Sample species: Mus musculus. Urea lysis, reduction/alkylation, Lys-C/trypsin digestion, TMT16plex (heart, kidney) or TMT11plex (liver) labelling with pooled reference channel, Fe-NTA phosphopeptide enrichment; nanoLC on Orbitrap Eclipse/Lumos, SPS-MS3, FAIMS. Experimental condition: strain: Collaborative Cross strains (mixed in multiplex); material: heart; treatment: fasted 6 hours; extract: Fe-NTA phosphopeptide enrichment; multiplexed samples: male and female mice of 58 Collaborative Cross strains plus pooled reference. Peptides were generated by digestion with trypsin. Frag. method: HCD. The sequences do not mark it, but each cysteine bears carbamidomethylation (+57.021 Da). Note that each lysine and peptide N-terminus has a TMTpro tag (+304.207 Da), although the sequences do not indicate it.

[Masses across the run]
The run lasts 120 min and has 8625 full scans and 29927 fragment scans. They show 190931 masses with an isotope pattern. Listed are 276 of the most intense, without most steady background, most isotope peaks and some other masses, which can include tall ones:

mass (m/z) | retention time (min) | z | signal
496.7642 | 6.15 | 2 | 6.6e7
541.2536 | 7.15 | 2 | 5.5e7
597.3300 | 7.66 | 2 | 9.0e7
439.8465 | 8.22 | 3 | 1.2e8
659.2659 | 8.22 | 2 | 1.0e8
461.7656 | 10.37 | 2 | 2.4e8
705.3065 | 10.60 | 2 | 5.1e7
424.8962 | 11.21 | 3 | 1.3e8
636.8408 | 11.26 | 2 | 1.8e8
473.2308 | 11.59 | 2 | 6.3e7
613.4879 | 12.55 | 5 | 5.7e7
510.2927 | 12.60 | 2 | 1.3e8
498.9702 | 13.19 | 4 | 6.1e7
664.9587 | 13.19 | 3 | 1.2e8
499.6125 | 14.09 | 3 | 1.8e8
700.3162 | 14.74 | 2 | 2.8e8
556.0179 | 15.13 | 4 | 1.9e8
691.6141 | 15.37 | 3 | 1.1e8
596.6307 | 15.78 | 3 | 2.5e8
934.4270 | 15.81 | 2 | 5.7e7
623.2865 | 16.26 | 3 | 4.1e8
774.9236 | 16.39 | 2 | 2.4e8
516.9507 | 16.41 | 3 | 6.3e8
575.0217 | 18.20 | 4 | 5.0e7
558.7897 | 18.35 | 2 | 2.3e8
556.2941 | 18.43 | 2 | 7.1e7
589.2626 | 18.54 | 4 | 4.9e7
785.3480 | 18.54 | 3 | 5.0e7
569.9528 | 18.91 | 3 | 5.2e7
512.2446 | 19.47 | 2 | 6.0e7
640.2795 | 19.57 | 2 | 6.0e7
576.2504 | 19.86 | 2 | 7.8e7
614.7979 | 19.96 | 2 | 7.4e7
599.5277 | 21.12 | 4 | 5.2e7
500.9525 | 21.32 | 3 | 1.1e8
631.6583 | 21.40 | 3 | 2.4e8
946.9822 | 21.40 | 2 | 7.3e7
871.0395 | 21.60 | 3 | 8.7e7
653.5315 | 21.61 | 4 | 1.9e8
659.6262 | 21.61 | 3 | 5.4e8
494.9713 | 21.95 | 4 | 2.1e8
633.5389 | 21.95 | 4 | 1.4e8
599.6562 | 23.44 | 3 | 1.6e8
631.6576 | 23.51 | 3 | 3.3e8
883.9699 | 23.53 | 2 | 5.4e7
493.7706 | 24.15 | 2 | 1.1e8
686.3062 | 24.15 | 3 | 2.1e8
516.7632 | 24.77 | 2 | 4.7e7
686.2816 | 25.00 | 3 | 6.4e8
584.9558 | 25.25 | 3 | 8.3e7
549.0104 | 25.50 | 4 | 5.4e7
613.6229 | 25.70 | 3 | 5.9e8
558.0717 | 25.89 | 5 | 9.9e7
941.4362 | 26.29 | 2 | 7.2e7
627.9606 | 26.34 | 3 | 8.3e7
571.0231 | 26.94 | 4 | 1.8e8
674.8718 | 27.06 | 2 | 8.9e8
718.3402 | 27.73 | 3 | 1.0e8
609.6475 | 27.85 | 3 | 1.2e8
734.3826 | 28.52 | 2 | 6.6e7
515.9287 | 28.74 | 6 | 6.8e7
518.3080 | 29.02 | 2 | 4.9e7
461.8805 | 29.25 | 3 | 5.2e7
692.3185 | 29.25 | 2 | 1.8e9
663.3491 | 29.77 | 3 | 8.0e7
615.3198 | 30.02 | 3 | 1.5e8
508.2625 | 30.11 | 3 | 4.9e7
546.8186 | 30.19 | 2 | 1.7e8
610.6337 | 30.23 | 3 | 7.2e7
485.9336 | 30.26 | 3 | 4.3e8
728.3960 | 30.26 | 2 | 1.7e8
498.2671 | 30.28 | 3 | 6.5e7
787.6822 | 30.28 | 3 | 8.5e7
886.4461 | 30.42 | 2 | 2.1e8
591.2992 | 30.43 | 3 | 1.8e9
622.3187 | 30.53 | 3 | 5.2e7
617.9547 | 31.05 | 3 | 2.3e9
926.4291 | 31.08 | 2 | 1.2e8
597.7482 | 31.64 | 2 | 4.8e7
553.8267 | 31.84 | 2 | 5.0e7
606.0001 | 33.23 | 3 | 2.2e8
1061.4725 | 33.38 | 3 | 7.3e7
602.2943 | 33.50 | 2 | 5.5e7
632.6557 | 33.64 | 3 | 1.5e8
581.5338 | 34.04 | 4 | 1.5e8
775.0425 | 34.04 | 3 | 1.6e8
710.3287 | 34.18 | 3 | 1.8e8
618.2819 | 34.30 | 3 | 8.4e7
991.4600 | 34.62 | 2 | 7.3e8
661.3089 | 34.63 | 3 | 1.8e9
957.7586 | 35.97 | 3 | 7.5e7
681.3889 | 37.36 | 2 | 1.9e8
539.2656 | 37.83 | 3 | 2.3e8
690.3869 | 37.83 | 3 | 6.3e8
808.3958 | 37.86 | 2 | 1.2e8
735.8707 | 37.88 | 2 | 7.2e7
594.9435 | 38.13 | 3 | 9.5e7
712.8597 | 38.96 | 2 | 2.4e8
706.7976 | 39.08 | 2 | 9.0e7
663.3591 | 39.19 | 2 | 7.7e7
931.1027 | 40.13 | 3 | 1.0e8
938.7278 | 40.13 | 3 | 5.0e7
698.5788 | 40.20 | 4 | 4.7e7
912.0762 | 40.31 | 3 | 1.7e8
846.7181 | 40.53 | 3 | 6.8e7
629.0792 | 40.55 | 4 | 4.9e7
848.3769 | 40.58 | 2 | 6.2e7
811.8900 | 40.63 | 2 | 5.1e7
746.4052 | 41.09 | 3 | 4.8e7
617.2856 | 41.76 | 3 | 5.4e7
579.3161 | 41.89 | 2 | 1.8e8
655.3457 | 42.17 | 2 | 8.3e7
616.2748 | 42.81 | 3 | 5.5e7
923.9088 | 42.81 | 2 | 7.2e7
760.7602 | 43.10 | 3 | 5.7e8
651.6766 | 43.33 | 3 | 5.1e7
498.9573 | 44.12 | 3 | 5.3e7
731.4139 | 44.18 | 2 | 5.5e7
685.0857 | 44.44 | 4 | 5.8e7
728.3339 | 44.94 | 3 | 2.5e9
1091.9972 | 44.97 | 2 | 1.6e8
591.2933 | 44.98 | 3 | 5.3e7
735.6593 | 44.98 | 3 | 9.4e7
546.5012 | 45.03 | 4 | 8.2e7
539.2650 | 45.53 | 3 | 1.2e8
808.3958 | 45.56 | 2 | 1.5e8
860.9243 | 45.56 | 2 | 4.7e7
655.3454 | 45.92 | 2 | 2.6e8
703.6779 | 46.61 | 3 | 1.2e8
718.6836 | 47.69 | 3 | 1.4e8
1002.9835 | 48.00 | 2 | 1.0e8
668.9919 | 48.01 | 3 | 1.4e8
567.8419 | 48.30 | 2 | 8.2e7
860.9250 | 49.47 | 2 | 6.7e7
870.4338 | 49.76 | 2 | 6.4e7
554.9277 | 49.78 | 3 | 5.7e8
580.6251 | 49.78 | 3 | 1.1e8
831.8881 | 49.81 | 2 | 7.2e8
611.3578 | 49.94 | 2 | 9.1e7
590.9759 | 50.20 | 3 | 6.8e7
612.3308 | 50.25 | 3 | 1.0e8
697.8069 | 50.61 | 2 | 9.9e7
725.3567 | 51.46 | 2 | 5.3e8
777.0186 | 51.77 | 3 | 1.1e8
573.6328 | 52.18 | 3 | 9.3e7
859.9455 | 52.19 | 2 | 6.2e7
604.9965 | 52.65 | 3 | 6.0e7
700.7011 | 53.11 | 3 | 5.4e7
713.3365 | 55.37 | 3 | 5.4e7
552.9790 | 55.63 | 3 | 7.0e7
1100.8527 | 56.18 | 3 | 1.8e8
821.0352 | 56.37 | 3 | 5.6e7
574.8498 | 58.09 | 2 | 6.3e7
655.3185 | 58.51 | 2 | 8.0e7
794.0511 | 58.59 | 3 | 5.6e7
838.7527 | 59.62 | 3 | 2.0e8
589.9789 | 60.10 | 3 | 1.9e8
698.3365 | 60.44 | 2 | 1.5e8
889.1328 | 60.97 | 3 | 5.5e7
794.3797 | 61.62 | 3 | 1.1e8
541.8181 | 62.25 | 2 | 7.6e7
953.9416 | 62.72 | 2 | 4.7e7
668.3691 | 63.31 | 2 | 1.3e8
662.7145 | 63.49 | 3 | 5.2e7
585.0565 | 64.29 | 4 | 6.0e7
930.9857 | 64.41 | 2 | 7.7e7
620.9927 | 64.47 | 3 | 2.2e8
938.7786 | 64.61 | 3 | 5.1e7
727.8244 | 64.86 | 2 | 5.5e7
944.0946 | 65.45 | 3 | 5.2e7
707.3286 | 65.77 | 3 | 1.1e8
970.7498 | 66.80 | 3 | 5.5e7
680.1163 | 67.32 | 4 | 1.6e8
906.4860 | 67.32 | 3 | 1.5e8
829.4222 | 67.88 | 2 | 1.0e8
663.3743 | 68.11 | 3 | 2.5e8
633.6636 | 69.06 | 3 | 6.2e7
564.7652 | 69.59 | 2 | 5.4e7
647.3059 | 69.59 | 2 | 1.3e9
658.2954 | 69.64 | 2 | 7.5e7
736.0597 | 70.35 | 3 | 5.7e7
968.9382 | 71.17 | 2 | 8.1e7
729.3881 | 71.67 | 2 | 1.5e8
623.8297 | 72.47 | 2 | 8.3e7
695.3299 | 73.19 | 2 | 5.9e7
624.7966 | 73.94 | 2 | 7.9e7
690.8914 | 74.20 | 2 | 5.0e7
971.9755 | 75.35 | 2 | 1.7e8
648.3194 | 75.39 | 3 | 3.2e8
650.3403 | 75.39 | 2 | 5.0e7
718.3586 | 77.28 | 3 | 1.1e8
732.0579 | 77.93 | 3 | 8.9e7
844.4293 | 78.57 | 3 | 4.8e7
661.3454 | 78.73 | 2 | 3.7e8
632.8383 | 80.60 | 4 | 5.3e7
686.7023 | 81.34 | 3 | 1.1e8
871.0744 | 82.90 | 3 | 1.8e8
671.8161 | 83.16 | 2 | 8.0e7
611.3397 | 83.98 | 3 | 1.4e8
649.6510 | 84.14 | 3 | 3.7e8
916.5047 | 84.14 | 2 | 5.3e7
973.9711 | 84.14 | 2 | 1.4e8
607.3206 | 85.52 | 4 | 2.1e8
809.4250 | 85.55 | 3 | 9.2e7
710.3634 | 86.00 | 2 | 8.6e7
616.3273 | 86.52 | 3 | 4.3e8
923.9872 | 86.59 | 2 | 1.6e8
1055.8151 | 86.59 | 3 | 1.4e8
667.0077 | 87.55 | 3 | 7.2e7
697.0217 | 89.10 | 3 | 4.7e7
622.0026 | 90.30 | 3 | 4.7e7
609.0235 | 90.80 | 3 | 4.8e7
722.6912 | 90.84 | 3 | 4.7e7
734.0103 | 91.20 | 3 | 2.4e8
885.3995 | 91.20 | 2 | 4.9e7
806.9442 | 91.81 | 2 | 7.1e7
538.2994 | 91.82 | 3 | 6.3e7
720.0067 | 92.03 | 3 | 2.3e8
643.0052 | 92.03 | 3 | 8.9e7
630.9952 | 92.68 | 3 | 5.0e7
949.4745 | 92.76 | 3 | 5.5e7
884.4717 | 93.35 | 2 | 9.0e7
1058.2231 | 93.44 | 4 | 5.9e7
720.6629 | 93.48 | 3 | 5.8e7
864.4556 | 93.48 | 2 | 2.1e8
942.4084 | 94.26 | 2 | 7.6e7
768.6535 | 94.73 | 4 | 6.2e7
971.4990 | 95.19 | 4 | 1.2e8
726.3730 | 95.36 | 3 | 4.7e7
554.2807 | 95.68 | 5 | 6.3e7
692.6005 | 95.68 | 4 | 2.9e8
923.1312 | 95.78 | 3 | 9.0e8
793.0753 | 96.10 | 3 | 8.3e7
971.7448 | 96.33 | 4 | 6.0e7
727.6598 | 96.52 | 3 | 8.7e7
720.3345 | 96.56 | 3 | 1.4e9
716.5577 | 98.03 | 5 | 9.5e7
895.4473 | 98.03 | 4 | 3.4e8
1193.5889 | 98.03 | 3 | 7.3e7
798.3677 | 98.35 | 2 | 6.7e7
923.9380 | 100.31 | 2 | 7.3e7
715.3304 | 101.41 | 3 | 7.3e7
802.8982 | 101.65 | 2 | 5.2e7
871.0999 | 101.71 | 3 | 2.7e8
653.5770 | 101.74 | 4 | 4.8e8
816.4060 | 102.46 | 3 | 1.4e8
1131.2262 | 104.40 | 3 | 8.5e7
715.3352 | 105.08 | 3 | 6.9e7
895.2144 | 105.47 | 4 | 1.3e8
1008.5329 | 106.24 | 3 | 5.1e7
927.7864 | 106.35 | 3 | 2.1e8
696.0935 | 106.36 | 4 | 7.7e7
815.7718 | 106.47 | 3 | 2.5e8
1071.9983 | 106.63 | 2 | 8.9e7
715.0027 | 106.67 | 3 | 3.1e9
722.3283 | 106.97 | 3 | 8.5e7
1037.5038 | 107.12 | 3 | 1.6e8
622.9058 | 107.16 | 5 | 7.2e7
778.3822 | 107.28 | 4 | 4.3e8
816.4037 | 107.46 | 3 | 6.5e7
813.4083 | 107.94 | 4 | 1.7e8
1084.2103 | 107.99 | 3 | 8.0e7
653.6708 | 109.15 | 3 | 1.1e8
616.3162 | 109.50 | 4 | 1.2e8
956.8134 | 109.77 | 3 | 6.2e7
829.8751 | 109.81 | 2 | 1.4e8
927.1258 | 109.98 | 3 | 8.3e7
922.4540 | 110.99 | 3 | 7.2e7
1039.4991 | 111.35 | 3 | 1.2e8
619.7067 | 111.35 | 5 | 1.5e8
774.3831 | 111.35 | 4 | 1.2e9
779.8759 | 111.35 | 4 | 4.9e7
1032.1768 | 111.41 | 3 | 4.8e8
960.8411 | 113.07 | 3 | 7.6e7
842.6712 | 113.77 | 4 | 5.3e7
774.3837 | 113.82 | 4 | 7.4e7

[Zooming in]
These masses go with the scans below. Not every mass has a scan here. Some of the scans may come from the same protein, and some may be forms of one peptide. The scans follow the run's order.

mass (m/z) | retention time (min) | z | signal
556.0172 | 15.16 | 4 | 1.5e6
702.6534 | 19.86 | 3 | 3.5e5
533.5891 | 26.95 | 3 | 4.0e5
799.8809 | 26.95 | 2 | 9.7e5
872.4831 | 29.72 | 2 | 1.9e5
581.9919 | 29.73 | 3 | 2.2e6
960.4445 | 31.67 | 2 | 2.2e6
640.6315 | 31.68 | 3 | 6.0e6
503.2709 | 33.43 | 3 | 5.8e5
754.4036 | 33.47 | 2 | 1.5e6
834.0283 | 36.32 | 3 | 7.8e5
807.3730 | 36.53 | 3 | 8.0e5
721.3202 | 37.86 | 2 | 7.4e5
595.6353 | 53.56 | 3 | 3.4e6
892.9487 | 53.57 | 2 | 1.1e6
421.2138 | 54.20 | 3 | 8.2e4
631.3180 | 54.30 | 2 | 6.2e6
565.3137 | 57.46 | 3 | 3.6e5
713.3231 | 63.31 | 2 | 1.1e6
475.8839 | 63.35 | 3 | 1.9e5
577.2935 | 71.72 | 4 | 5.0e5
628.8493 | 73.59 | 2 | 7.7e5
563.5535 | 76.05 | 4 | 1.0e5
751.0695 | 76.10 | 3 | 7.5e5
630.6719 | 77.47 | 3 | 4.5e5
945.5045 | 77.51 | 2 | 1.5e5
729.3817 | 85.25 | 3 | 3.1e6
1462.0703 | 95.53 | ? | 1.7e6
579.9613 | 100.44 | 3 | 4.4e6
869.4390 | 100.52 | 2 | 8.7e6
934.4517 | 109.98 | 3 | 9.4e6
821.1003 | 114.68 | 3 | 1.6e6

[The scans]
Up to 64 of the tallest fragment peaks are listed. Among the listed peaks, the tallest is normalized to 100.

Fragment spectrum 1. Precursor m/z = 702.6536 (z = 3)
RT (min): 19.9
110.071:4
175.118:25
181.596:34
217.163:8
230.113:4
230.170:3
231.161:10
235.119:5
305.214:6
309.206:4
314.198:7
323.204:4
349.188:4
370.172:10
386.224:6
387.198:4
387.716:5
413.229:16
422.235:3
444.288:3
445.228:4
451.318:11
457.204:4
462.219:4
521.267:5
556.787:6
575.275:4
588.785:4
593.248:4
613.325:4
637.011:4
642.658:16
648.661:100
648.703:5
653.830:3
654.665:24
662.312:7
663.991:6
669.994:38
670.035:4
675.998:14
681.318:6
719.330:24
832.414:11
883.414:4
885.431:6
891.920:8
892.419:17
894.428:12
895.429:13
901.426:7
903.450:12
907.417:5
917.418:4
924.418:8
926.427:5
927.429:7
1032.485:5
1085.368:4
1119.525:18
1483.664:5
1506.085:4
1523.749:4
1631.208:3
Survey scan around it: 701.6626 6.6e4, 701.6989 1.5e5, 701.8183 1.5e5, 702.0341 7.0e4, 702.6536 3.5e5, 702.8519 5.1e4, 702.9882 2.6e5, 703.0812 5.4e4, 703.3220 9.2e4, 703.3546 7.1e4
Ranked matches:
  RPS[Phospho]M[Oxidation]DSEALGSTSPDR [high]
From: Rho guanine nucleotide exchange factor 17 (Arhgef17, Q80U35)
Interpreted peaks: 175.12 y1, 387.20 y3, 575.28 y5, 662.31 y6, 719.33 y7, 832.41 y8, 903.45 y9, 1032.49 y10, 1119.53 y11, 231.16 b1^2+, 370.17 y3-NH3, 457.20 y4-NH3, 314.20 b3-H3PO4^2+, 387.72 b4-H3PO4^2+, 445.23 b5-H3PO4^2+, 593.25 b7-H2O^2+, 588.79 b8-H3PO4^2+, 669.99 precursor-H3PO4^3+, 681.32 precursor-CH4SO^3+, 305.21 whole tag

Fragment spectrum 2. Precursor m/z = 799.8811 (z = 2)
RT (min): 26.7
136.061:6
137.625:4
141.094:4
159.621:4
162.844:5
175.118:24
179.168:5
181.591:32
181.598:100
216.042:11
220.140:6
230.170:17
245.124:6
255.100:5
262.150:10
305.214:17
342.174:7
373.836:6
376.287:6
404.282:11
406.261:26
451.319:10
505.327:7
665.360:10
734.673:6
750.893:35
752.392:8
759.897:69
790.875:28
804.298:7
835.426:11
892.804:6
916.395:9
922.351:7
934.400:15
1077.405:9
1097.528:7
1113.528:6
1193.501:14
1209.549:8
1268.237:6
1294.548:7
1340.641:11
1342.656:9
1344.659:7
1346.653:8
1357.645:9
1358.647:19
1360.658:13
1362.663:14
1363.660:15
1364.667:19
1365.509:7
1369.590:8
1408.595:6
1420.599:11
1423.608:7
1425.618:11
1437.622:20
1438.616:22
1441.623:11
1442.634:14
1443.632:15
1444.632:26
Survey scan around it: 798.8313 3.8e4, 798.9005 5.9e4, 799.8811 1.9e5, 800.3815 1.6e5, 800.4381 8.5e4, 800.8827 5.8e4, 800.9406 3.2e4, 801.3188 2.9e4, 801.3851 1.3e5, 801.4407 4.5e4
Ranked matches:
  TVCSTY[Phospho]LQSR [high]
From: Homeodomain-interacting protein kinase 3 (Hipk3, Q9ERH7)
Interpreted peaks: 175.12 y1, 262.15 y2, 934.40 y7, 1193.50 y9, 406.26 b1, 505.33 b2, 665.36 b3, 752.39 b4, 1209.55 b7, 245.12 y2-NH3, 916.40 y7-H2O, 1077.41 y8-NH3, 835.43 b5-H2O, 750.89 precursor-H3PO4^2+, 790.88 precursor-H2O^2+, 216.04 imm Y(ph), 305.21 whole tag

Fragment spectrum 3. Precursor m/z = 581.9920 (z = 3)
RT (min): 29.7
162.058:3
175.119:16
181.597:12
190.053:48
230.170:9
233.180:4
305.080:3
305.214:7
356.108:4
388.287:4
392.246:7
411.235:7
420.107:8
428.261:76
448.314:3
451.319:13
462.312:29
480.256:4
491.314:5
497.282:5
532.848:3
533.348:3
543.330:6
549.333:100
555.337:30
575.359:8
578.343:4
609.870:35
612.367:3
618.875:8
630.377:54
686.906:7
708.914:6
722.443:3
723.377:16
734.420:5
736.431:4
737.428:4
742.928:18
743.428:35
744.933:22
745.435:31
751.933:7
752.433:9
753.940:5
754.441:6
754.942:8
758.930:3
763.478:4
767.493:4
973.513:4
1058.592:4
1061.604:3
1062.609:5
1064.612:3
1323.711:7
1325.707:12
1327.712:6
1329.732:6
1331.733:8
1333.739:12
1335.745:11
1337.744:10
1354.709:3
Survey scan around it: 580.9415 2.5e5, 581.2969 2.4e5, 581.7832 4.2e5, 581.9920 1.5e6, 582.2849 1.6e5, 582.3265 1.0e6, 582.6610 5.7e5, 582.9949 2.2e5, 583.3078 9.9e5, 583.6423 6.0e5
Ranked matches:
  SVKPES[Phospho]PGVR [high]
From: Mitogen-activated protein kinase kinase kinase 1 (Map3k1, P53349)
Interpreted peaks: 175.12 y1, 428.26 y4, 392.25 b1, 491.31 b2, 462.31 b3^2+, 575.36 b5^2+, 411.24 y4-NH3, 497.28 y5-H3PO4, 723.38 y7-H3PO4, 578.34 y8-H3PO4^2+, 609.87 b6-H3PO4^2+, 686.91 b8-H3PO4^2+, 549.33 precursor-H3PO4^3+, 305.21 whole tag

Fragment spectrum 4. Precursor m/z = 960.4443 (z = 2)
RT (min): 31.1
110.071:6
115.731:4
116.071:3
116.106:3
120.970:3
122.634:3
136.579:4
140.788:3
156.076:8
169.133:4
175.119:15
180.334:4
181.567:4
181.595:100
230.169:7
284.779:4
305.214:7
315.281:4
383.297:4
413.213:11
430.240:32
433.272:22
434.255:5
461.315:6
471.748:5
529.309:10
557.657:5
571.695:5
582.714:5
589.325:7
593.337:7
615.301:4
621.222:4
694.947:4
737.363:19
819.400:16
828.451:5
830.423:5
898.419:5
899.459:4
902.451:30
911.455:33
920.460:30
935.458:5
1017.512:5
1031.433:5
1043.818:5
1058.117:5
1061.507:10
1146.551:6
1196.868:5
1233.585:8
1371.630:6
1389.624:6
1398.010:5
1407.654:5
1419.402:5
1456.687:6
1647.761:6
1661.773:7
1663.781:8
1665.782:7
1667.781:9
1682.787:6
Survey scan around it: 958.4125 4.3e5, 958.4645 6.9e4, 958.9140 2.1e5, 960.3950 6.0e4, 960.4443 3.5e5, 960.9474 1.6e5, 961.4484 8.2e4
Ranked matches:
  QSS[Phospho]SEQCSIVPSAR [medium]
  QS[Phospho]SSEQCSIVPSAR [very low]
From: TBC1 domain family member 4 (Tbc1d4, Q8BYJ6)
Interpreted peaks (first sequence): 175.12 y1, 430.24 y4, 529.31 y5, 1017.51 y9, 1146.55 y10, 1233.59 y11, 433.27 b1, 1031.43 b6, 413.21 y4-NH3, 589.33 b3-H3PO4, 911.46 precursor-H3PO4^2+, 305.21 whole tag

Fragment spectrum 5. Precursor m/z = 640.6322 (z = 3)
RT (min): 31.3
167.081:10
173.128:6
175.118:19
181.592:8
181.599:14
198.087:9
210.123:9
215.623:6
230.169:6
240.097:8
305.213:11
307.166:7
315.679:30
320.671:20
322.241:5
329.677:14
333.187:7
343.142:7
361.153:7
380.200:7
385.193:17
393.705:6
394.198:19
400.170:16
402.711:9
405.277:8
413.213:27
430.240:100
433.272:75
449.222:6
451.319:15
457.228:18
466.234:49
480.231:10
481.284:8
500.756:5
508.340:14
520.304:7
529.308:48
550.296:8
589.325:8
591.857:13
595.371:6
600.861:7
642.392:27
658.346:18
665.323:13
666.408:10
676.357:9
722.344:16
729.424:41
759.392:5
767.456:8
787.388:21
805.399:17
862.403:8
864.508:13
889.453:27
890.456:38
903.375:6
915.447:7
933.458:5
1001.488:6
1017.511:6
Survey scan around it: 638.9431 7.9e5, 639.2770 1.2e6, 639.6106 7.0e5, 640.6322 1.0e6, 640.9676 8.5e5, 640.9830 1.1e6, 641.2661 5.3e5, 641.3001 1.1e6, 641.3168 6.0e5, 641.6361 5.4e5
Ranked matches:
  QSS[Phospho]SEQCSIVPSAR [medium]
  QSSS[Phospho]EQCSIVPSAR [very low]
From: TBC1 domain family member 4 (Tbc1d4, Q8BYJ6)
Interpreted peaks (first sequence): 175.12 y1, 333.19 y3, 430.24 y4, 215.62 y4^2+, 529.31 y5, 642.39 y6, 729.42 y7, 889.45 y8, 1017.51 y9, 433.27 b1, 520.30 b2, 903.38 b5, 413.21 y4-NH3, 589.33 b3-H3PO4, 676.36 b4-H3PO4, 805.40 b5-H3PO4, 933.46 b6-H3PO4, 405.28 a1, 343.14 int(CSI-H2O), 361.15 int(CSI), 305.21 whole tag

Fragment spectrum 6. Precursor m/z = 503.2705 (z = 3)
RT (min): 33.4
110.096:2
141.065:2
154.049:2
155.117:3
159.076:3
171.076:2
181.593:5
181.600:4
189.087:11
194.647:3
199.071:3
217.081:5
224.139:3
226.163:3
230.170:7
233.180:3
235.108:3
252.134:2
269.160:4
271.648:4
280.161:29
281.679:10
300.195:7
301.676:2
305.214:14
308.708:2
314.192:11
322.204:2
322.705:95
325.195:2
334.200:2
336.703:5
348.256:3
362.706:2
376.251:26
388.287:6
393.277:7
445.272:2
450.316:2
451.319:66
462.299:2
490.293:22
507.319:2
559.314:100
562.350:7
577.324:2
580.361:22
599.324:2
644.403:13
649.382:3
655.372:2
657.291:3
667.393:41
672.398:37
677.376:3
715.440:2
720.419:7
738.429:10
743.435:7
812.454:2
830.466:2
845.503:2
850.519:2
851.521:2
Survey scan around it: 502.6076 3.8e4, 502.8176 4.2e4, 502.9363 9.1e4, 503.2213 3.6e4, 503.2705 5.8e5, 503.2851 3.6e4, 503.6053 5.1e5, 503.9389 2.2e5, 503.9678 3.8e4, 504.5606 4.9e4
Ranked matches:
  ANS[Phospho]LASEK [high]
From: TBC1 domain family member 4 (Tbc1d4, Q8BYJ6)
Interpreted peaks: 451.32 y1, 226.16 y1^2+, 580.36 y2, 667.39 y3, 334.20 y3^2+, 738.43 y4, 851.52 y5, 376.25 b1, 490.29 b2, 657.29 b3, 562.35 y2-H2O, 281.68 y2-H2O^2+, 649.38 y3-H2O, 325.20 y3-H2O^2+, 720.42 y4-H2O, 559.31 b3-H3PO4, 672.40 b4-H3PO4, 743.44 b5-H3PO4, 830.47 b6-H3PO4, 348.26 a1, 462.30 a2, 141.07 int(AS-H2O), 159.08 int(AS), 189.09 int(SE-CO), 199.07 int(SE-H2O), 217.08 int(SE), 305.21 whole tag

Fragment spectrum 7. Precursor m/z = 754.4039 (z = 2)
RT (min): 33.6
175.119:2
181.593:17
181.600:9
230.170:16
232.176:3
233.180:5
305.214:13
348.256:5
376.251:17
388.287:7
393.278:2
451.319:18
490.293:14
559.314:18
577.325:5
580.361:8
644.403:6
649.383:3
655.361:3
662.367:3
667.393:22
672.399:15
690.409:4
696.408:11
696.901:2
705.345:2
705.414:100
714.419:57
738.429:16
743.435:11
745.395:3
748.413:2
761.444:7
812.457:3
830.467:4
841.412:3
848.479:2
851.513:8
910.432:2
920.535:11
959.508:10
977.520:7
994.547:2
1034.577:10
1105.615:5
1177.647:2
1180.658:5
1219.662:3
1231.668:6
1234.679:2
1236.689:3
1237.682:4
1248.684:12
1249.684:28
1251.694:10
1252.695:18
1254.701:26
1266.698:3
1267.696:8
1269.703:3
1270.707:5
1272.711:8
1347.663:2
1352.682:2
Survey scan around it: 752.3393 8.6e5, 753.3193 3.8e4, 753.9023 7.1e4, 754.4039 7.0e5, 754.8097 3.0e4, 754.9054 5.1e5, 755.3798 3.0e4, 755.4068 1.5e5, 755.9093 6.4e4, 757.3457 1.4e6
The same neutral mass as scan 6, in a different charge state and at about the same time. Shared peaks include scan 6's b1, b2, y1, y2, y3, y4 and y5.
Ranked matches:
  ANS[Phospho]LASEK [high]
From: TBC1 domain family member 4 (Tbc1d4, Q8BYJ6)
Interpreted peaks: 451.32 y1, 580.36 y2, 667.39 y3, 738.43 y4, 851.51 y5, 376.25 b1, 490.29 b2, 841.41 b5, 649.38 y3-H2O, 920.54 y6-H3PO4, 1034.58 y7-H3PO4, 559.31 b3-H3PO4, 672.40 b4-H3PO4, 743.44 b5-H3PO4, 830.47 b6-H3PO4, 910.43 b6-H2O, 959.51 b7-H3PO4, 348.26 a1, 705.41 precursor-H3PO4^2+, 745.40 precursor-H2O^2+, 305.21 whole tag

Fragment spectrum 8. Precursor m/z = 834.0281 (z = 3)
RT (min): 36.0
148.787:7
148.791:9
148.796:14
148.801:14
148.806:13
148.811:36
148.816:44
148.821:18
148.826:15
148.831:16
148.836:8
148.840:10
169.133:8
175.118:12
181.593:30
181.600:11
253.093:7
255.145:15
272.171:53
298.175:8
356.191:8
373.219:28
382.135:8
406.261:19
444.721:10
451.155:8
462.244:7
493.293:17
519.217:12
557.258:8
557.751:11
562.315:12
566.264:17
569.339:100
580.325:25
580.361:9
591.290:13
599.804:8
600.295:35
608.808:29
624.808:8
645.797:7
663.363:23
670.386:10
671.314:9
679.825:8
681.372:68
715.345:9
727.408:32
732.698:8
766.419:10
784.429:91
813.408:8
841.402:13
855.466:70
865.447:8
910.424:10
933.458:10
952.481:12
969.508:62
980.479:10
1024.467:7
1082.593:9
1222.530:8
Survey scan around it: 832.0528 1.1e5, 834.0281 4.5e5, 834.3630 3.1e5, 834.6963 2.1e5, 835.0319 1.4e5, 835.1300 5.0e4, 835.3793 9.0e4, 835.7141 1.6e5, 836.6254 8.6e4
Ranked matches:
  TSSTCS[Phospho]NES[Phospho]LNAGGTPVTPR [high]
From: TBC1 domain family member 4 (Tbc1d4, Q8BYJ6)
Interpreted peaks: 175.12 y1, 272.17 y2, 373.22 y3, 569.34 y5, 670.39 y6, 727.41 y7, 784.43 y8, 855.47 y9, 969.51 y10, 1082.59 y11, 406.26 b1, 493.29 b2, 580.33 b3, 681.37 b4, 841.40 b5, 255.15 y2-NH3, 356.19 y3-NH3, 766.42 y8-H2O, 952.48 y10-NH3, 562.32 b3-H2O, 663.36 b4-H2O, 910.42 b6-H3PO4, 1024.47 b7-H3PO4, 813.41 a5, 298.18 int(TPV)

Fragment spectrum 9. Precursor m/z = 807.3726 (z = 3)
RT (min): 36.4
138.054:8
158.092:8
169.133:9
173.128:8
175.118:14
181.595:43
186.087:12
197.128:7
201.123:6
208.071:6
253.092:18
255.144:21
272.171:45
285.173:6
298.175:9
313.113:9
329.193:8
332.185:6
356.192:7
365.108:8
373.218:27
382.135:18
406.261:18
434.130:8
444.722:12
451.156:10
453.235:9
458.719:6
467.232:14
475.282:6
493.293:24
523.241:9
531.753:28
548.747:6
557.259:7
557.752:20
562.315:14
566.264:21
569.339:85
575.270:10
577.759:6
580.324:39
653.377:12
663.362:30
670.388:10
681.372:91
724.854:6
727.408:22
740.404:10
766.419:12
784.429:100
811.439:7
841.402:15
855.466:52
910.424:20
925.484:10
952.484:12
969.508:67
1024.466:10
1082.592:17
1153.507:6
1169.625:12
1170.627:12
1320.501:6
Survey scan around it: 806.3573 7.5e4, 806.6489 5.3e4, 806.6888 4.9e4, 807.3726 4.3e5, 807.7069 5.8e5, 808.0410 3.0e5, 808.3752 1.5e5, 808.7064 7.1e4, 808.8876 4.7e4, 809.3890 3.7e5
Relative to scan 8, the neutral mass is about 79.97 Da lighter. Recurring here: that scan's y3, y5, y6, y7, y8, y9, y10 and y11.
Ranked matches:
  TSSTCS[Phospho]NESLNAGGTPVTPR [high]
From: TBC1 domain family member 4 (Tbc1d4, Q8BYJ6)
Interpreted peaks: 175.12 y1, 272.17 y2, 373.22 y3, 569.34 y5, 285.17 y5^2+, 670.39 y6, 727.41 y7, 784.43 y8, 855.47 y9, 969.51 y10, 1082.59 y11, 1169.63 y12, 406.26 b1, 493.29 b2, 580.32 b3, 681.37 b4, 841.40 b5, 158.09 y1-NH3, 255.14 y2-NH3, 356.19 y3-NH3, 766.42 y8-H2O, 952.48 y10-NH3, 475.28 b2-H2O, 562.32 b3-H2O, 663.36 b4-H2O, 910.42 b6-H3PO4, 1024.47 b7-H3PO4, 1153.51 b8-H3PO4, 1320.50 b9-H2O, 653.38 a4, 169.13 int(PV-CO), 173.13 int(SL-CO), 186.09 int(NA), 197.13 int(PV), 201.12 int(SL), 298.18 int(TPV), 1170.63 y12 M+1

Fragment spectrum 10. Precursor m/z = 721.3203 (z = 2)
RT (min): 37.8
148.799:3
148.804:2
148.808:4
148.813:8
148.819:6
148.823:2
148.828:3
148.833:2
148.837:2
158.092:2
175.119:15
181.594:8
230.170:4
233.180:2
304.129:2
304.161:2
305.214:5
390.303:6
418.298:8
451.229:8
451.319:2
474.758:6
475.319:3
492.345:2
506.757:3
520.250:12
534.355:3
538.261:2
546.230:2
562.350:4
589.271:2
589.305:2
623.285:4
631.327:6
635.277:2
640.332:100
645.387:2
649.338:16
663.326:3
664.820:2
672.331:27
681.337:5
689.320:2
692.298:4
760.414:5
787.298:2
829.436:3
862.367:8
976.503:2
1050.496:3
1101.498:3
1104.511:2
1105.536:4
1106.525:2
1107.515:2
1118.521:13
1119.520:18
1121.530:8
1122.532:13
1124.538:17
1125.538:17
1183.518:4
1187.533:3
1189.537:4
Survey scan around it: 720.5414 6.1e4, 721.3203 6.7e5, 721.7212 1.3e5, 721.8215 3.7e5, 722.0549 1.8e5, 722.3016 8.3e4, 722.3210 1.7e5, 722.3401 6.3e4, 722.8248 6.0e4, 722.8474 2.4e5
Ranked matches:
  LGSM[Oxidation]DS[Phospho]FER [high]
From: TBC1 domain family member 4 (Tbc1d4, Q8BYJ6)
Interpreted peaks: 175.12 y1, 304.16 y2, 451.23 y3, 418.30 b1, 475.32 b2, 562.35 b3, 158.09 y1-NH3, 520.25 y4-H3PO4, 635.28 y5-H3PO4, 645.39 b4-CH4SO, 760.41 b5-CH4SO, 390.30 a1, 534.36 a3, 672.33 precursor-H3PO4^2+, 689.32 precursor-CH4SO^2+, 305.21 whole tag

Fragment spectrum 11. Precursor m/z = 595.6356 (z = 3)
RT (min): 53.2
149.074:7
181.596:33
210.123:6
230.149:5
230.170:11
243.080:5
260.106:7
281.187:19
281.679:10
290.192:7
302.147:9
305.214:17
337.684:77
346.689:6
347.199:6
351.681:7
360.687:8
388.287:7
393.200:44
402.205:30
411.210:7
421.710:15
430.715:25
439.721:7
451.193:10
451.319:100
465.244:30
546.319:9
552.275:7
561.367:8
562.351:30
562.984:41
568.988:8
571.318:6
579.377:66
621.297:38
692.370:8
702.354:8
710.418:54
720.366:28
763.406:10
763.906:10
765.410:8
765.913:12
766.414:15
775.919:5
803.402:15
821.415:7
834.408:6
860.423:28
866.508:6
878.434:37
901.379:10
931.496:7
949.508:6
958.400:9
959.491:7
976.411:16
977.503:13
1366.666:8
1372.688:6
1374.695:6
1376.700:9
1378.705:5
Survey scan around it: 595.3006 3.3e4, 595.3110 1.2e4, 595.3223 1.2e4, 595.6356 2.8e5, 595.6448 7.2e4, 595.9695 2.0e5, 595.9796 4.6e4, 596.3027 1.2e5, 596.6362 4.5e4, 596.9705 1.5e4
Ranked matches:
  CSS[Phospho]VTGVMQK [fairly high]
From: TBC1 domain family member 4 (Tbc1d4, Q8BYJ6)
Interpreted peaks: 451.32 y1, 579.38 y2, 290.19 y2^2+, 710.42 y3, 866.51 y5, 465.24 b1, 552.28 b2, 976.41 b6, 561.37 y2-H2O, 562.35 y2-NH3, 281.68 y2-NH3^2+, 347.20 y3-NH3^2+, 621.30 b3-H3PO4, 720.37 b4-H3PO4, 821.42 b5-H3PO4, 901.38 b5-H2O, 878.43 b6-H3PO4, 958.40 b6-H2O, 977.50 b7-H3PO4, 260.11 int(MQ), 305.21 whole tag

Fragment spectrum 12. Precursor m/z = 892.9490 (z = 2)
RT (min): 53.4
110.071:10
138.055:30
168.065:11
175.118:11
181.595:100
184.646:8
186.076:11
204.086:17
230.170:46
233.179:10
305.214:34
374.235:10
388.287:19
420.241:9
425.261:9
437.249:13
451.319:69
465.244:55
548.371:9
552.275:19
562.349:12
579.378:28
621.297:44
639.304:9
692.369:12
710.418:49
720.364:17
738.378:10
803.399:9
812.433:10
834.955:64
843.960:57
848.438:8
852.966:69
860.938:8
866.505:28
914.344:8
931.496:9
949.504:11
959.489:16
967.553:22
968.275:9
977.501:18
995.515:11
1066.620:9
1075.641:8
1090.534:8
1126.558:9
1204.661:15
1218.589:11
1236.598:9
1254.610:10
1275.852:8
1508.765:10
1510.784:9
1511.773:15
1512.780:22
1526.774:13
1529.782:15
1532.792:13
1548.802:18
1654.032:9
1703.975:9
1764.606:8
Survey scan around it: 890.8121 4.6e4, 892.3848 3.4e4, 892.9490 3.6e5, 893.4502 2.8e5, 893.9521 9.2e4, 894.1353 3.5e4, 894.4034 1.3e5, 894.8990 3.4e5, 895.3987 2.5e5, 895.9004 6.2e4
Same neutral mass as scan 11, in a different charge state and at about the same time. Shared peaks include that scan's b1, b2, y1, y2, y3 and y5.
Ranked matches:
  CSS[Phospho]VTGVMQK [fairly high]
From: TBC1 domain family member 4 (Tbc1d4, Q8BYJ6)
Interpreted peaks: 451.32 y1, 579.38 y2, 710.42 y3, 866.51 y5, 967.55 y6, 1066.62 y7, 465.24 b1, 552.28 b2, 562.35 y2-NH3, 621.30 b3-H3PO4, 720.36 b4-H3PO4, 977.50 b7-H3PO4, 1236.60 b9-H3PO4, 437.25 a1, 843.96 precursor-H3PO4^2+, 305.21 whole tag

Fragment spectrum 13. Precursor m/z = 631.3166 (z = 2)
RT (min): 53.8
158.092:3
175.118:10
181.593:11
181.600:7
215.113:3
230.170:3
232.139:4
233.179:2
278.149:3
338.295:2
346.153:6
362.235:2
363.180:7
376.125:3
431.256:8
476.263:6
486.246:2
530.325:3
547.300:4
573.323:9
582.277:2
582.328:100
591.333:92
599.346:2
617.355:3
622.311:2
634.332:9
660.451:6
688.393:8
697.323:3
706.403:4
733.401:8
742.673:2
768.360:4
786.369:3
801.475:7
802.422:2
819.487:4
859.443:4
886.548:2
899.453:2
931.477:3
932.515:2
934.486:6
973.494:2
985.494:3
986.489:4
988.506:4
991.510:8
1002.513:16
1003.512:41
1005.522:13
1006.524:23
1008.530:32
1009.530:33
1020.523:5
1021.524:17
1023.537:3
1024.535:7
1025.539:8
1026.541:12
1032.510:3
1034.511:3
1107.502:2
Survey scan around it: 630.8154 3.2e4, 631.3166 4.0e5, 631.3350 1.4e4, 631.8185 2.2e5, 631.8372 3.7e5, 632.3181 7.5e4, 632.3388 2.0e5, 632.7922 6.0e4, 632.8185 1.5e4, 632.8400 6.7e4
Ranked matches:
  GS[Phospho]VSALMGR [high]
From: Cullin-4A (Cul4a, Q3TCH7)
Interpreted peaks: 175.12 y1, 232.14 y2, 363.18 y3, 476.26 y4, 547.30 y5, 634.33 y6, 733.40 y7, 362.24 b1, 786.37 b5, 899.45 b6, 158.09 y1-NH3, 215.11 y2-NH3, 346.15 y3-NH3, 802.42 y8-H3PO4, 431.26 b2-H3PO4, 530.33 b3-H3PO4, 617.36 b4-H3PO4, 697.32 b4-H2O, 688.39 b5-H3PO4, 768.36 b5-H2O, 801.48 b6-H3PO4, 932.52 b7-H3PO4, 582.33 precursor-H3PO4^2+, 622.31 precursor-H2O^2+

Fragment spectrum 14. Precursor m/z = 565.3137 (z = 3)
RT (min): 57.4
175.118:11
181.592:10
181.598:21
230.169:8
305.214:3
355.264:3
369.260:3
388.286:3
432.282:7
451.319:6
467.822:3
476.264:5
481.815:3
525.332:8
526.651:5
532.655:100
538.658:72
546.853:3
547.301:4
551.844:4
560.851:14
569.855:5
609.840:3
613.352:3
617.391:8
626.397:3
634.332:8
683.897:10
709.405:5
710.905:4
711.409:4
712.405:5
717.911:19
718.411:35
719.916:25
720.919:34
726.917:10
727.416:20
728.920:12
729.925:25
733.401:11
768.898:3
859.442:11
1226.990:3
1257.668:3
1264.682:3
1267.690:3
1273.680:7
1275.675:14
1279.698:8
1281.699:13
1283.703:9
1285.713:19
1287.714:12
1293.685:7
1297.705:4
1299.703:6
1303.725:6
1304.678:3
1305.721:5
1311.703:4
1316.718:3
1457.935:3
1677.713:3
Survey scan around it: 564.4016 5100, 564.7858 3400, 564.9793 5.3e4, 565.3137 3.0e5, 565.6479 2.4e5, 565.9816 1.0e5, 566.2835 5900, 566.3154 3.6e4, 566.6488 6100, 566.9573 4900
Relative to scan 13, the neutral mass is about 432.30 Da heavier. Shared peaks include scan 13's y1, y4, y5, y6 and y7.
Ranked matches:
  KGS[Phospho]VSALMGR [high]
From: Cullin-4A (Cul4a, Q3TCH7)
Interpreted peaks: 175.12 y1, 476.26 y4, 547.30 y5, 634.33 y6, 733.40 y7, 369.26 b1^2+, 609.84 b6^2+, 859.44 y9-H3PO4, 432.28 b3-H3PO4^2+, 481.82 b4-H3PO4^2+, 525.33 b5-H3PO4^2+, 560.85 b6-H3PO4^2+, 617.39 b7-H3PO4^2+, 532.66 precursor-H3PO4^3+, 305.21 whole tag

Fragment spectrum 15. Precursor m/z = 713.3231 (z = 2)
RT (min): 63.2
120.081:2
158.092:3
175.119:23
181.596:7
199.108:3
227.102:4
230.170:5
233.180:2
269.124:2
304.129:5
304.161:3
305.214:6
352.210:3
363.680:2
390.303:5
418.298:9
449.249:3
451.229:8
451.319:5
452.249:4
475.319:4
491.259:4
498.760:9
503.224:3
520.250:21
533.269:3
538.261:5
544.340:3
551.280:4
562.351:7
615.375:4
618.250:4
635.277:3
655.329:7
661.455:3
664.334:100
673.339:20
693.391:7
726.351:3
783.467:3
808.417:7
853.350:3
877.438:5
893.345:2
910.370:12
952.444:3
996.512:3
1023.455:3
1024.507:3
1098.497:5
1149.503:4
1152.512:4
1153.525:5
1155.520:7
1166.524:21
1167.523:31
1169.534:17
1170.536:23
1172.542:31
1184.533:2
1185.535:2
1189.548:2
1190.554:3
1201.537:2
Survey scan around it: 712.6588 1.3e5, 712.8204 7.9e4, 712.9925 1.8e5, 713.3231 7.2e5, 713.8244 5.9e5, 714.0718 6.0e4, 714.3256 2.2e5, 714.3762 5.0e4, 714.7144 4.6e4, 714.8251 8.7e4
Relative to scan 10, this peptide measures about 15.99 Da lighter. Recurring here: that scan's b1, b2, b3, y1, y2 and y3.
Ranked matches:
  LGSMDS[Phospho]FER [high]
From: TBC1 domain family member 4 (Tbc1d4, Q8BYJ6)
Interpreted peaks: 175.12 y1, 304.16 y2, 451.23 y3, 418.30 b1, 475.32 b2, 562.35 b3, 693.39 b4, 808.42 b5, 158.09 y1-NH3, 520.25 y4-H3PO4, 635.28 y5-H3PO4, 853.35 y7-H3PO4, 910.37 y8-H3PO4, 544.34 b3-H2O, 877.44 b6-H3PO4, 1024.51 b7-H3PO4, 390.30 a1, 664.33 precursor-H3PO4^2+, 120.08 imm F, 305.21 whole tag

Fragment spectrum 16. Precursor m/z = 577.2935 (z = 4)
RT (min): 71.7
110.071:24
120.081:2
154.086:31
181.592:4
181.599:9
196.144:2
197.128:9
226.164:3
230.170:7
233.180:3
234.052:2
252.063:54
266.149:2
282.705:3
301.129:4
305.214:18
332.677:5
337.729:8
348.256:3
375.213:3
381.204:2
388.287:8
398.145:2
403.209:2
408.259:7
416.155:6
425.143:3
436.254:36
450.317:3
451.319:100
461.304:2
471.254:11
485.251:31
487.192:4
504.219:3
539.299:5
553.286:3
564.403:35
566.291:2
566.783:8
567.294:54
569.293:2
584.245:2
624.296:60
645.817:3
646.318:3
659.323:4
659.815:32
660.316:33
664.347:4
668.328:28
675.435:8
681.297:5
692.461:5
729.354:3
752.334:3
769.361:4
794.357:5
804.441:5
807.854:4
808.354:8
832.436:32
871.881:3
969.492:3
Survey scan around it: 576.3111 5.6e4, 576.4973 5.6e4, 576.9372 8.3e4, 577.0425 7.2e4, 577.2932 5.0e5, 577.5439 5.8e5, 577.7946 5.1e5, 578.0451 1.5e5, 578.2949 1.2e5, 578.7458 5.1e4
Ranked matches: unidentified

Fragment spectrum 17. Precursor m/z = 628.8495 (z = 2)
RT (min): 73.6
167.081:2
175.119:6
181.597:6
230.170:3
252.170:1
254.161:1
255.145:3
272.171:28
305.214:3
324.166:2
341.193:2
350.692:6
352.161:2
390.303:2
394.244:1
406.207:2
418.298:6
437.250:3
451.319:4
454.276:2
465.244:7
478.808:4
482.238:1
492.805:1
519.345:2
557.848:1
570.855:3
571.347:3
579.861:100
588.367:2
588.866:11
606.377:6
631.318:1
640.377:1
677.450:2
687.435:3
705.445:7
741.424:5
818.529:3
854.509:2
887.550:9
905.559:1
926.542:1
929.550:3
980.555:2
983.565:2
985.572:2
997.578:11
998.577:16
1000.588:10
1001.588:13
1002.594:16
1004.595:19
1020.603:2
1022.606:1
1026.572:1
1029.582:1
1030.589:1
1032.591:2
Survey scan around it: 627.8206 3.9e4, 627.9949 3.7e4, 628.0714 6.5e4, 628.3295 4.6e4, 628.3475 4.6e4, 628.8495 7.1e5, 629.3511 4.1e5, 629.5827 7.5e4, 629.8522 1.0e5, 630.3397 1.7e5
Ranked matches:
  LTSVLS[Phospho]PR [high]
From: Rho guanine nucleotide exchange factor 17 (Arhgef17, Q80U35)
Interpreted peaks: 175.12 y1, 272.17 y2, 418.30 b1, 519.35 b2, 606.38 b3, 705.45 b4, 818.53 b5, 254.16 y2-H2O, 255.15 y2-NH3, 341.19 y3-H3PO4, 454.28 y4-H3PO4, 640.38 y6-H3PO4, 741.42 y7-H3PO4, 588.37 b3-H2O, 687.44 b4-H2O, 887.55 b6-H3PO4, 390.30 a1, 677.45 a4, 579.86 precursor-H3PO4^2+, 305.21 whole tag

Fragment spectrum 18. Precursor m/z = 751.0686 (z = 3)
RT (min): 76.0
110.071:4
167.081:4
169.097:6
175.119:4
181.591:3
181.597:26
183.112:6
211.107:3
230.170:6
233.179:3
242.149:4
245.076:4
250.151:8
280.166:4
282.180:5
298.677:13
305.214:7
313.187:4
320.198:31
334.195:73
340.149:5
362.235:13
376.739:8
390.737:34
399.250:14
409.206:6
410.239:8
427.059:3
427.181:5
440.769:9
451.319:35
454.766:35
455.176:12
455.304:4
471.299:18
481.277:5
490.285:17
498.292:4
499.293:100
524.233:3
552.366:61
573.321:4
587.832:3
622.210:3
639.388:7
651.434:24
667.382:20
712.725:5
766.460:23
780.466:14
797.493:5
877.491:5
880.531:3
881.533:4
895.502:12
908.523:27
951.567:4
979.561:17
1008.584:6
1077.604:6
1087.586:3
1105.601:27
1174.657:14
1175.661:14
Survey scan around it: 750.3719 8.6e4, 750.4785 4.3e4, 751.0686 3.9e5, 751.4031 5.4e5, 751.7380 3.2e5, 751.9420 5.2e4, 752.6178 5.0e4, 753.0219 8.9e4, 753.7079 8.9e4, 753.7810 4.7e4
Ranked matches:
  GHPALQAPS[Phospho]LEDVTK [high]
From: Rho guanine nucleotide exchange factor 17 (Arhgef17, Q80U35)
Interpreted peaks: 451.32 y1, 552.37 y2, 651.43 y3, 766.46 y4, 895.50 y5, 1008.58 y6, 362.24 b1, 499.29 b2, 250.15 b2^2+, 298.68 b3^2+, 667.38 b4, 334.20 b4^2+, 780.47 b5, 390.74 b5^2+, 908.52 b6, 454.77 b6^2+, 979.56 b7, 490.29 b7^2+, 877.49 y5-H2O, 1077.60 y7-H3PO4, 1174.66 y8-H3PO4, 587.83 y8-H3PO4^2+, 573.32 b9-H3PO4^2+, 471.30 a2, 639.39 a4, 880.53 a6, 951.57 a7, 169.10 int(PA), 242.15 int(LQ), 245.08 int(ED), 282.18 int(PAL), 313.19 int(ALQ), 410.24 int(PALQ), 481.28 int(PALQA), 622.21 int(PS[Phospho]LED), 110.07 imm H, 305.21 whole tag, 1175.66 y8-H3PO4 M+1

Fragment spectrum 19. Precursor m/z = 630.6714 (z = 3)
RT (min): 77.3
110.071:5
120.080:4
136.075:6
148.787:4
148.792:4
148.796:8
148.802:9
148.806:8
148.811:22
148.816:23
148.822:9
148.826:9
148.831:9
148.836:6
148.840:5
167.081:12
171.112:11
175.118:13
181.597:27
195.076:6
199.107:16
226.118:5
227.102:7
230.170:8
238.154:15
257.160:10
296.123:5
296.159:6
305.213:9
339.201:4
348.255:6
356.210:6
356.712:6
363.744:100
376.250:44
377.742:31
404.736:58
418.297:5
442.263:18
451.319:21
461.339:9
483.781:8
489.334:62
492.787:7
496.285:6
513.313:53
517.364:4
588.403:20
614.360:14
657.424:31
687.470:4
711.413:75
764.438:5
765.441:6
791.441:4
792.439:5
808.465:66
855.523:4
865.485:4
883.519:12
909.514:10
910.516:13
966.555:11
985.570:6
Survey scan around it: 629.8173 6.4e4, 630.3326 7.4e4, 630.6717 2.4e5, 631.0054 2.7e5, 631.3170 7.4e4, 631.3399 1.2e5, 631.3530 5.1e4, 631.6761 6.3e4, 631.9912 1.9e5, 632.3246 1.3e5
Ranked matches:
  ALVS[Phospho]PETPPTPGALR [high]
From: Rho guanine nucleotide exchange factor 17 (Arhgef17, Q80U35)
Interpreted peaks: 175.12 y1, 513.31 y5, 257.16 y5^2+, 614.36 y6, 711.41 y7, 356.21 y7^2+, 808.47 y8, 404.74 y8^2+, 909.51 y9, 376.25 b1, 489.33 b2, 588.40 b3, 496.29 y5-NH3, 791.44 y8-NH3, 657.42 b4-H3PO4, 883.52 b6-H3PO4, 348.26 a1, 461.34 a2, 171.11 int(TP-CO), 199.11 int(TP), 226.12 int(PGA), 227.10 int(PE), 296.16 int(TPP), 339.20 int(PGAL), 305.21 whole tag

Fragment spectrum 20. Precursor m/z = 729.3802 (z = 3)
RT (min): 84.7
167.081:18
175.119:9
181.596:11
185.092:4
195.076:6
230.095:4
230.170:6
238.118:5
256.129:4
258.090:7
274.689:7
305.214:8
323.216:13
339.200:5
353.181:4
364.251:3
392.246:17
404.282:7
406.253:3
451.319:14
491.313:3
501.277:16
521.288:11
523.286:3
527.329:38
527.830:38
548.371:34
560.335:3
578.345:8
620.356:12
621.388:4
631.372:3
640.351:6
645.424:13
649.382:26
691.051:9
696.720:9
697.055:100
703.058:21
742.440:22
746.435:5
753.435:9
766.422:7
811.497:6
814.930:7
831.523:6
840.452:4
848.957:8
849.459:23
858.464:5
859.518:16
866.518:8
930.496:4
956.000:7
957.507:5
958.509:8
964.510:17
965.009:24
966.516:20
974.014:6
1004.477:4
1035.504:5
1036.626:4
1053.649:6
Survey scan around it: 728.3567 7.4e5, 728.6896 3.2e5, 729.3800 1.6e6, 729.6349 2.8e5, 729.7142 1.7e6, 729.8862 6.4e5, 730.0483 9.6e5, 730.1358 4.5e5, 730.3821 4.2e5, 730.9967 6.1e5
Ranked matches:
  SPS[Phospho]FGTGDGLLLRPQTR [medium]
  SPSFGT[Phospho]GDGLLLRPQTR [very low]
From: Rho guanine nucleotide exchange factor 17 (Arhgef17, Q80U35)
Interpreted peaks (first sequence): 175.12 y1, 501.28 y4, 1053.65 y9, 527.33 y9^2+, 392.25 b1, 640.35 y5-NH3, 753.44 y6-NH3, 866.52 y7-NH3, 1036.63 y9-NH3, 848.96 y16-H3PO4^2+, 1035.50 b8-H3PO4, 364.25 a1, 696.72 precursor-H3PO4^3+, 305.21 whole tag, 527.83 y9^2+ M+1

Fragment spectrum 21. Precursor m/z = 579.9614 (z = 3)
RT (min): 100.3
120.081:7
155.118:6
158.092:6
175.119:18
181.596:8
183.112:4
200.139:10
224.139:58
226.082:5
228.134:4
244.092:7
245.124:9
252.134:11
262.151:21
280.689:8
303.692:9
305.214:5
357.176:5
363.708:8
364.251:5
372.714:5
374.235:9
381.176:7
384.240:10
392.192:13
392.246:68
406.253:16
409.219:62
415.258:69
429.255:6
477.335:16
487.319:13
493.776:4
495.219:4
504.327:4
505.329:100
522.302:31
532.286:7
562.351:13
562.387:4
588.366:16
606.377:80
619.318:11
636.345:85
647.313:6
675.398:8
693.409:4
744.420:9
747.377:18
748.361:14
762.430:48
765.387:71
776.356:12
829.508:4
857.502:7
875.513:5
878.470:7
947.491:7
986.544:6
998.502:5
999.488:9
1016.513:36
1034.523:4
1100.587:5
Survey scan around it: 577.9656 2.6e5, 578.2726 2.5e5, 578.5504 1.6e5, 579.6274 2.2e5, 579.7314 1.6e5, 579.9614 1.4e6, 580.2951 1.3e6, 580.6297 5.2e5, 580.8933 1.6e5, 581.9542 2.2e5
Ranked matches:
  SLTSS[Phospho]LENIFSR [fairly high]
From: TBC1 domain family member 4 (Tbc1d4, Q8BYJ6)
Interpreted peaks: 175.12 y1, 262.15 y2, 409.22 y3, 522.30 y4, 636.35 y5, 765.39 y6, 878.47 y7, 392.25 b1, 505.33 b2, 606.38 b3, 693.41 b4, 158.09 y1-NH3, 245.12 y2-NH3, 392.19 y3-NH3, 619.32 y5-NH3, 747.38 y6-H2O, 748.36 y6-NH3, 947.49 y8-H3PO4, 1034.52 y9-H3PO4, 487.32 b2-H2O, 588.37 b3-H2O, 675.40 b4-H2O, 762.43 b5-H3PO4, 875.51 b6-H3PO4, 364.25 a1, 477.34 a2, 200.14 int(NI-CO), 226.08 int(EN-H2O), 228.13 int(NI), 244.09 int(EN), 357.18 int(LEN), 120.08 imm F, 305.21 whole tag

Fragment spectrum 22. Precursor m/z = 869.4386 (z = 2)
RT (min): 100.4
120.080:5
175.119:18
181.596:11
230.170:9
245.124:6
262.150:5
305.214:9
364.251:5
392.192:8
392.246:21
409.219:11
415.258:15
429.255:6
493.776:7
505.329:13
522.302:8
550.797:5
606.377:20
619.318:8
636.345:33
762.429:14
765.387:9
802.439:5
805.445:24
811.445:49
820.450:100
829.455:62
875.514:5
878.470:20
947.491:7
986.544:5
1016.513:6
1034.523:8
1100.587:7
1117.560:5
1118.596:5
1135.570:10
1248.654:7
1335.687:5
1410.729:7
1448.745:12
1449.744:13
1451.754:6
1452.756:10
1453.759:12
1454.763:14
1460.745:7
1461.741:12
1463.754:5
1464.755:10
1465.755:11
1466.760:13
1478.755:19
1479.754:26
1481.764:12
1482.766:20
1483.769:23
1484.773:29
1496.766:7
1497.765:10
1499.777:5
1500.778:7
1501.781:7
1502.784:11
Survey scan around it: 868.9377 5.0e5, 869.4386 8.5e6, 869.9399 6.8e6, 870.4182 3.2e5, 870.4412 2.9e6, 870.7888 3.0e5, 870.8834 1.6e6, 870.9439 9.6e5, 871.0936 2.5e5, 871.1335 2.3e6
Same neutral mass as scan 21, in a different charge state and at about the same time. Recurring here: that scan's b3, y1, y2, y3, y4, y5, y6 and y7.
Ranked matches:
  SLTSS[Phospho]LENIFSR [fairly high]
From: TBC1 domain family member 4 (Tbc1d4, Q8BYJ6)
Interpreted peaks: 175.12 y1, 262.15 y2, 409.22 y3, 522.30 y4, 636.35 y5, 765.39 y6, 878.47 y7, 392.25 b1, 505.33 b2, 606.38 b3, 245.12 y2-NH3, 392.19 y3-NH3, 619.32 y5-NH3, 947.49 y8-H3PO4, 1034.52 y9-H3PO4, 1135.57 y10-H3PO4, 1248.65 y11-H3PO4, 762.43 b5-H3PO4, 875.51 b6-H3PO4, 1118.60 b8-H3PO4, 364.25 a1, 820.45 precursor-H3PO4^2+, 120.08 imm F, 305.21 whole tag

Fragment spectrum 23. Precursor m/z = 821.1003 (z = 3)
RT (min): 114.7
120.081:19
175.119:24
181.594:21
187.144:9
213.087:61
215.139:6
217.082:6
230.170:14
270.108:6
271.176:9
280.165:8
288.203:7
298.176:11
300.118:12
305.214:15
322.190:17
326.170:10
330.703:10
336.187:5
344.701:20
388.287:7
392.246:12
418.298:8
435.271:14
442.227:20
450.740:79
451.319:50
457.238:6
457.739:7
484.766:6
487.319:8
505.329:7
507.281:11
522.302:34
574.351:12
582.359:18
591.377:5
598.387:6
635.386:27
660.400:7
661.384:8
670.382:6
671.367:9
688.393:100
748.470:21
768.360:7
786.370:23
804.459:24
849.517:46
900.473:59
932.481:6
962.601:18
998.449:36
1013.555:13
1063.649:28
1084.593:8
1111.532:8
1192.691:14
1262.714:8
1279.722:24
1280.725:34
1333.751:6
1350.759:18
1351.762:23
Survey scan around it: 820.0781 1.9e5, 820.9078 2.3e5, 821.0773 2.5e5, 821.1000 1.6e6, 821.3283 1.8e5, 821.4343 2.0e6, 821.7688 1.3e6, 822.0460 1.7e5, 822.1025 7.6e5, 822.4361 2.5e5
Ranked matches:
  SLS[Phospho]NPDIASETLTLLSFLR [high]
From: Rho guanine nucleotide exchange factor 17 (Arhgef17, Q80U35)
Interpreted peaks: 175.12 y1, 288.20 y2, 435.27 y3, 522.30 y4, 635.39 y5, 748.47 y6, 849.52 y7, 962.60 y8, 1063.65 y9, 1192.69 y10, 1279.72 y11, 1350.76 y12, 392.25 b1, 505.33 b2, 786.37 b4, 998.45 b6, 1111.53 b7, 271.18 y2-NH3, 487.32 b2-H2O, 574.35 b3-H3PO4, 688.39 b4-H3PO4, 768.36 b4-H2O, 900.47 b6-H3PO4, 1013.56 b7-H3PO4, 1084.59 b8-H3PO4, 187.14 int(TL-CO), 213.09 int(PD), 215.14 int(TL), 217.08 int(SE), 326.17 int(PDI), 120.08 imm F, 305.21 whole tag, 1280.73 y11 M+1, 1351.76 y12 M+1

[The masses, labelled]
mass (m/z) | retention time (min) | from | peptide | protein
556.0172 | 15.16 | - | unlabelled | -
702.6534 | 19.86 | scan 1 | RPS[Phospho]M[Oxidation]DSEALGSTSPDR | Arhgef17
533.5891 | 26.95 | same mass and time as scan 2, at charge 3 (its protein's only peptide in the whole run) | TVCSTY[Phospho]LQSR | Hipk3 (rests on one peptide)
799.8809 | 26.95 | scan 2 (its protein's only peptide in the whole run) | TVCSTY[Phospho]LQSR | Hipk3 (rests on one peptide)
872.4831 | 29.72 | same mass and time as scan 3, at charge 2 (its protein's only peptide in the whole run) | SVKPES[Phospho]PGVR | Map3k1 (rests on one peptide)
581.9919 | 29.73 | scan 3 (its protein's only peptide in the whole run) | SVKPES[Phospho]PGVR | Map3k1 (rests on one peptide)
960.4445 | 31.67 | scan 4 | QSS[Phospho]SEQCSIVPSAR (site uncertain) | Tbc1d4
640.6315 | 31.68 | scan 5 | QSS[Phospho]SEQCSIVPSAR (site uncertain) | Tbc1d4
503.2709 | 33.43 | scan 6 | ANS[Phospho]LASEK | Tbc1d4
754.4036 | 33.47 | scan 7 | ANS[Phospho]LASEK | Tbc1d4
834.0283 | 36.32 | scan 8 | TSSTCS[Phospho]NES[Phospho]LNAGGTPVTPR | Tbc1d4
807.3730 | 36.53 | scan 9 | TSSTCS[Phospho]NESLNAGGTPVTPR | Tbc1d4
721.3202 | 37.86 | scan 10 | LGSM[Oxidation]DS[Phospho]FER | Tbc1d4
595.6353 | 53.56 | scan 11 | CSS[Phospho]VTGVMQK | Tbc1d4
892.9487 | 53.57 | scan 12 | CSS[Phospho]VTGVMQK | Tbc1d4
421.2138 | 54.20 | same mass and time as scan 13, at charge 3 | GS[Phospho]VSALMGR | Cul4a
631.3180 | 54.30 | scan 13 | GS[Phospho]VSALMGR | Cul4a
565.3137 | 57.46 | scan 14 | KGS[Phospho]VSALMGR | Cul4a
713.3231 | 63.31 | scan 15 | LGSMDS[Phospho]FER | Tbc1d4
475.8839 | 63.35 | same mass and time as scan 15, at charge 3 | LGSMDS[Phospho]FER | Tbc1d4
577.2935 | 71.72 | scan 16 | unlabelled | -
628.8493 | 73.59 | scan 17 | LTSVLS[Phospho]PR | Arhgef17
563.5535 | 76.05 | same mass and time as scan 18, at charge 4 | GHPALQAPS[Phospho]LEDVTK | Arhgef17
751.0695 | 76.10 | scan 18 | GHPALQAPS[Phospho]LEDVTK | Arhgef17
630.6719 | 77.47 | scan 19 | ALVS[Phospho]PETPPTPGALR | Arhgef17
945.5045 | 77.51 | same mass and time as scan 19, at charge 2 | ALVS[Phospho]PETPPTPGALR | Arhgef17
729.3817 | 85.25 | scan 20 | SPS[Phospho]FGTGDGLLLRPQTR (site uncertain) | Arhgef17
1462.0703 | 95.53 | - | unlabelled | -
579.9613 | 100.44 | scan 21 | SLTSS[Phospho]LENIFSR | Tbc1d4
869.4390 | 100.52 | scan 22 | SLTSS[Phospho]LENIFSR | Tbc1d4
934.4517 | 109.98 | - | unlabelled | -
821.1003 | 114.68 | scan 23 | SLS[Phospho]NPDIASETLTLLSFLR | Arhgef17

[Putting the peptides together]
- Scans 1, 17, 18, 19, 20 and 23: 6 peptides of Rho guanine nucleotide exchange factor 17 (Arhgef17, Q80U35). These scans cover residues 140-155, 412-428, 456-474, 686-700, 901-908 and 986-1000 of its 2057 residues.
- Scans 4, 5, 6, 7, 8, 9, 10, 11, 12, 15, 21 and 22: 6 peptides of TBC1 domain family member 4 (Tbc1d4, Q8BYJ6). These scans cover residues 322-331, 573-584, 593-609, 678-691 and 756-775 of its 1307 residues.
- Scans 13 and 14: 2 peptides of Cullin-4A (Cul4a, Q3TCH7). These scans cover residues 8-17 of its 759 residues.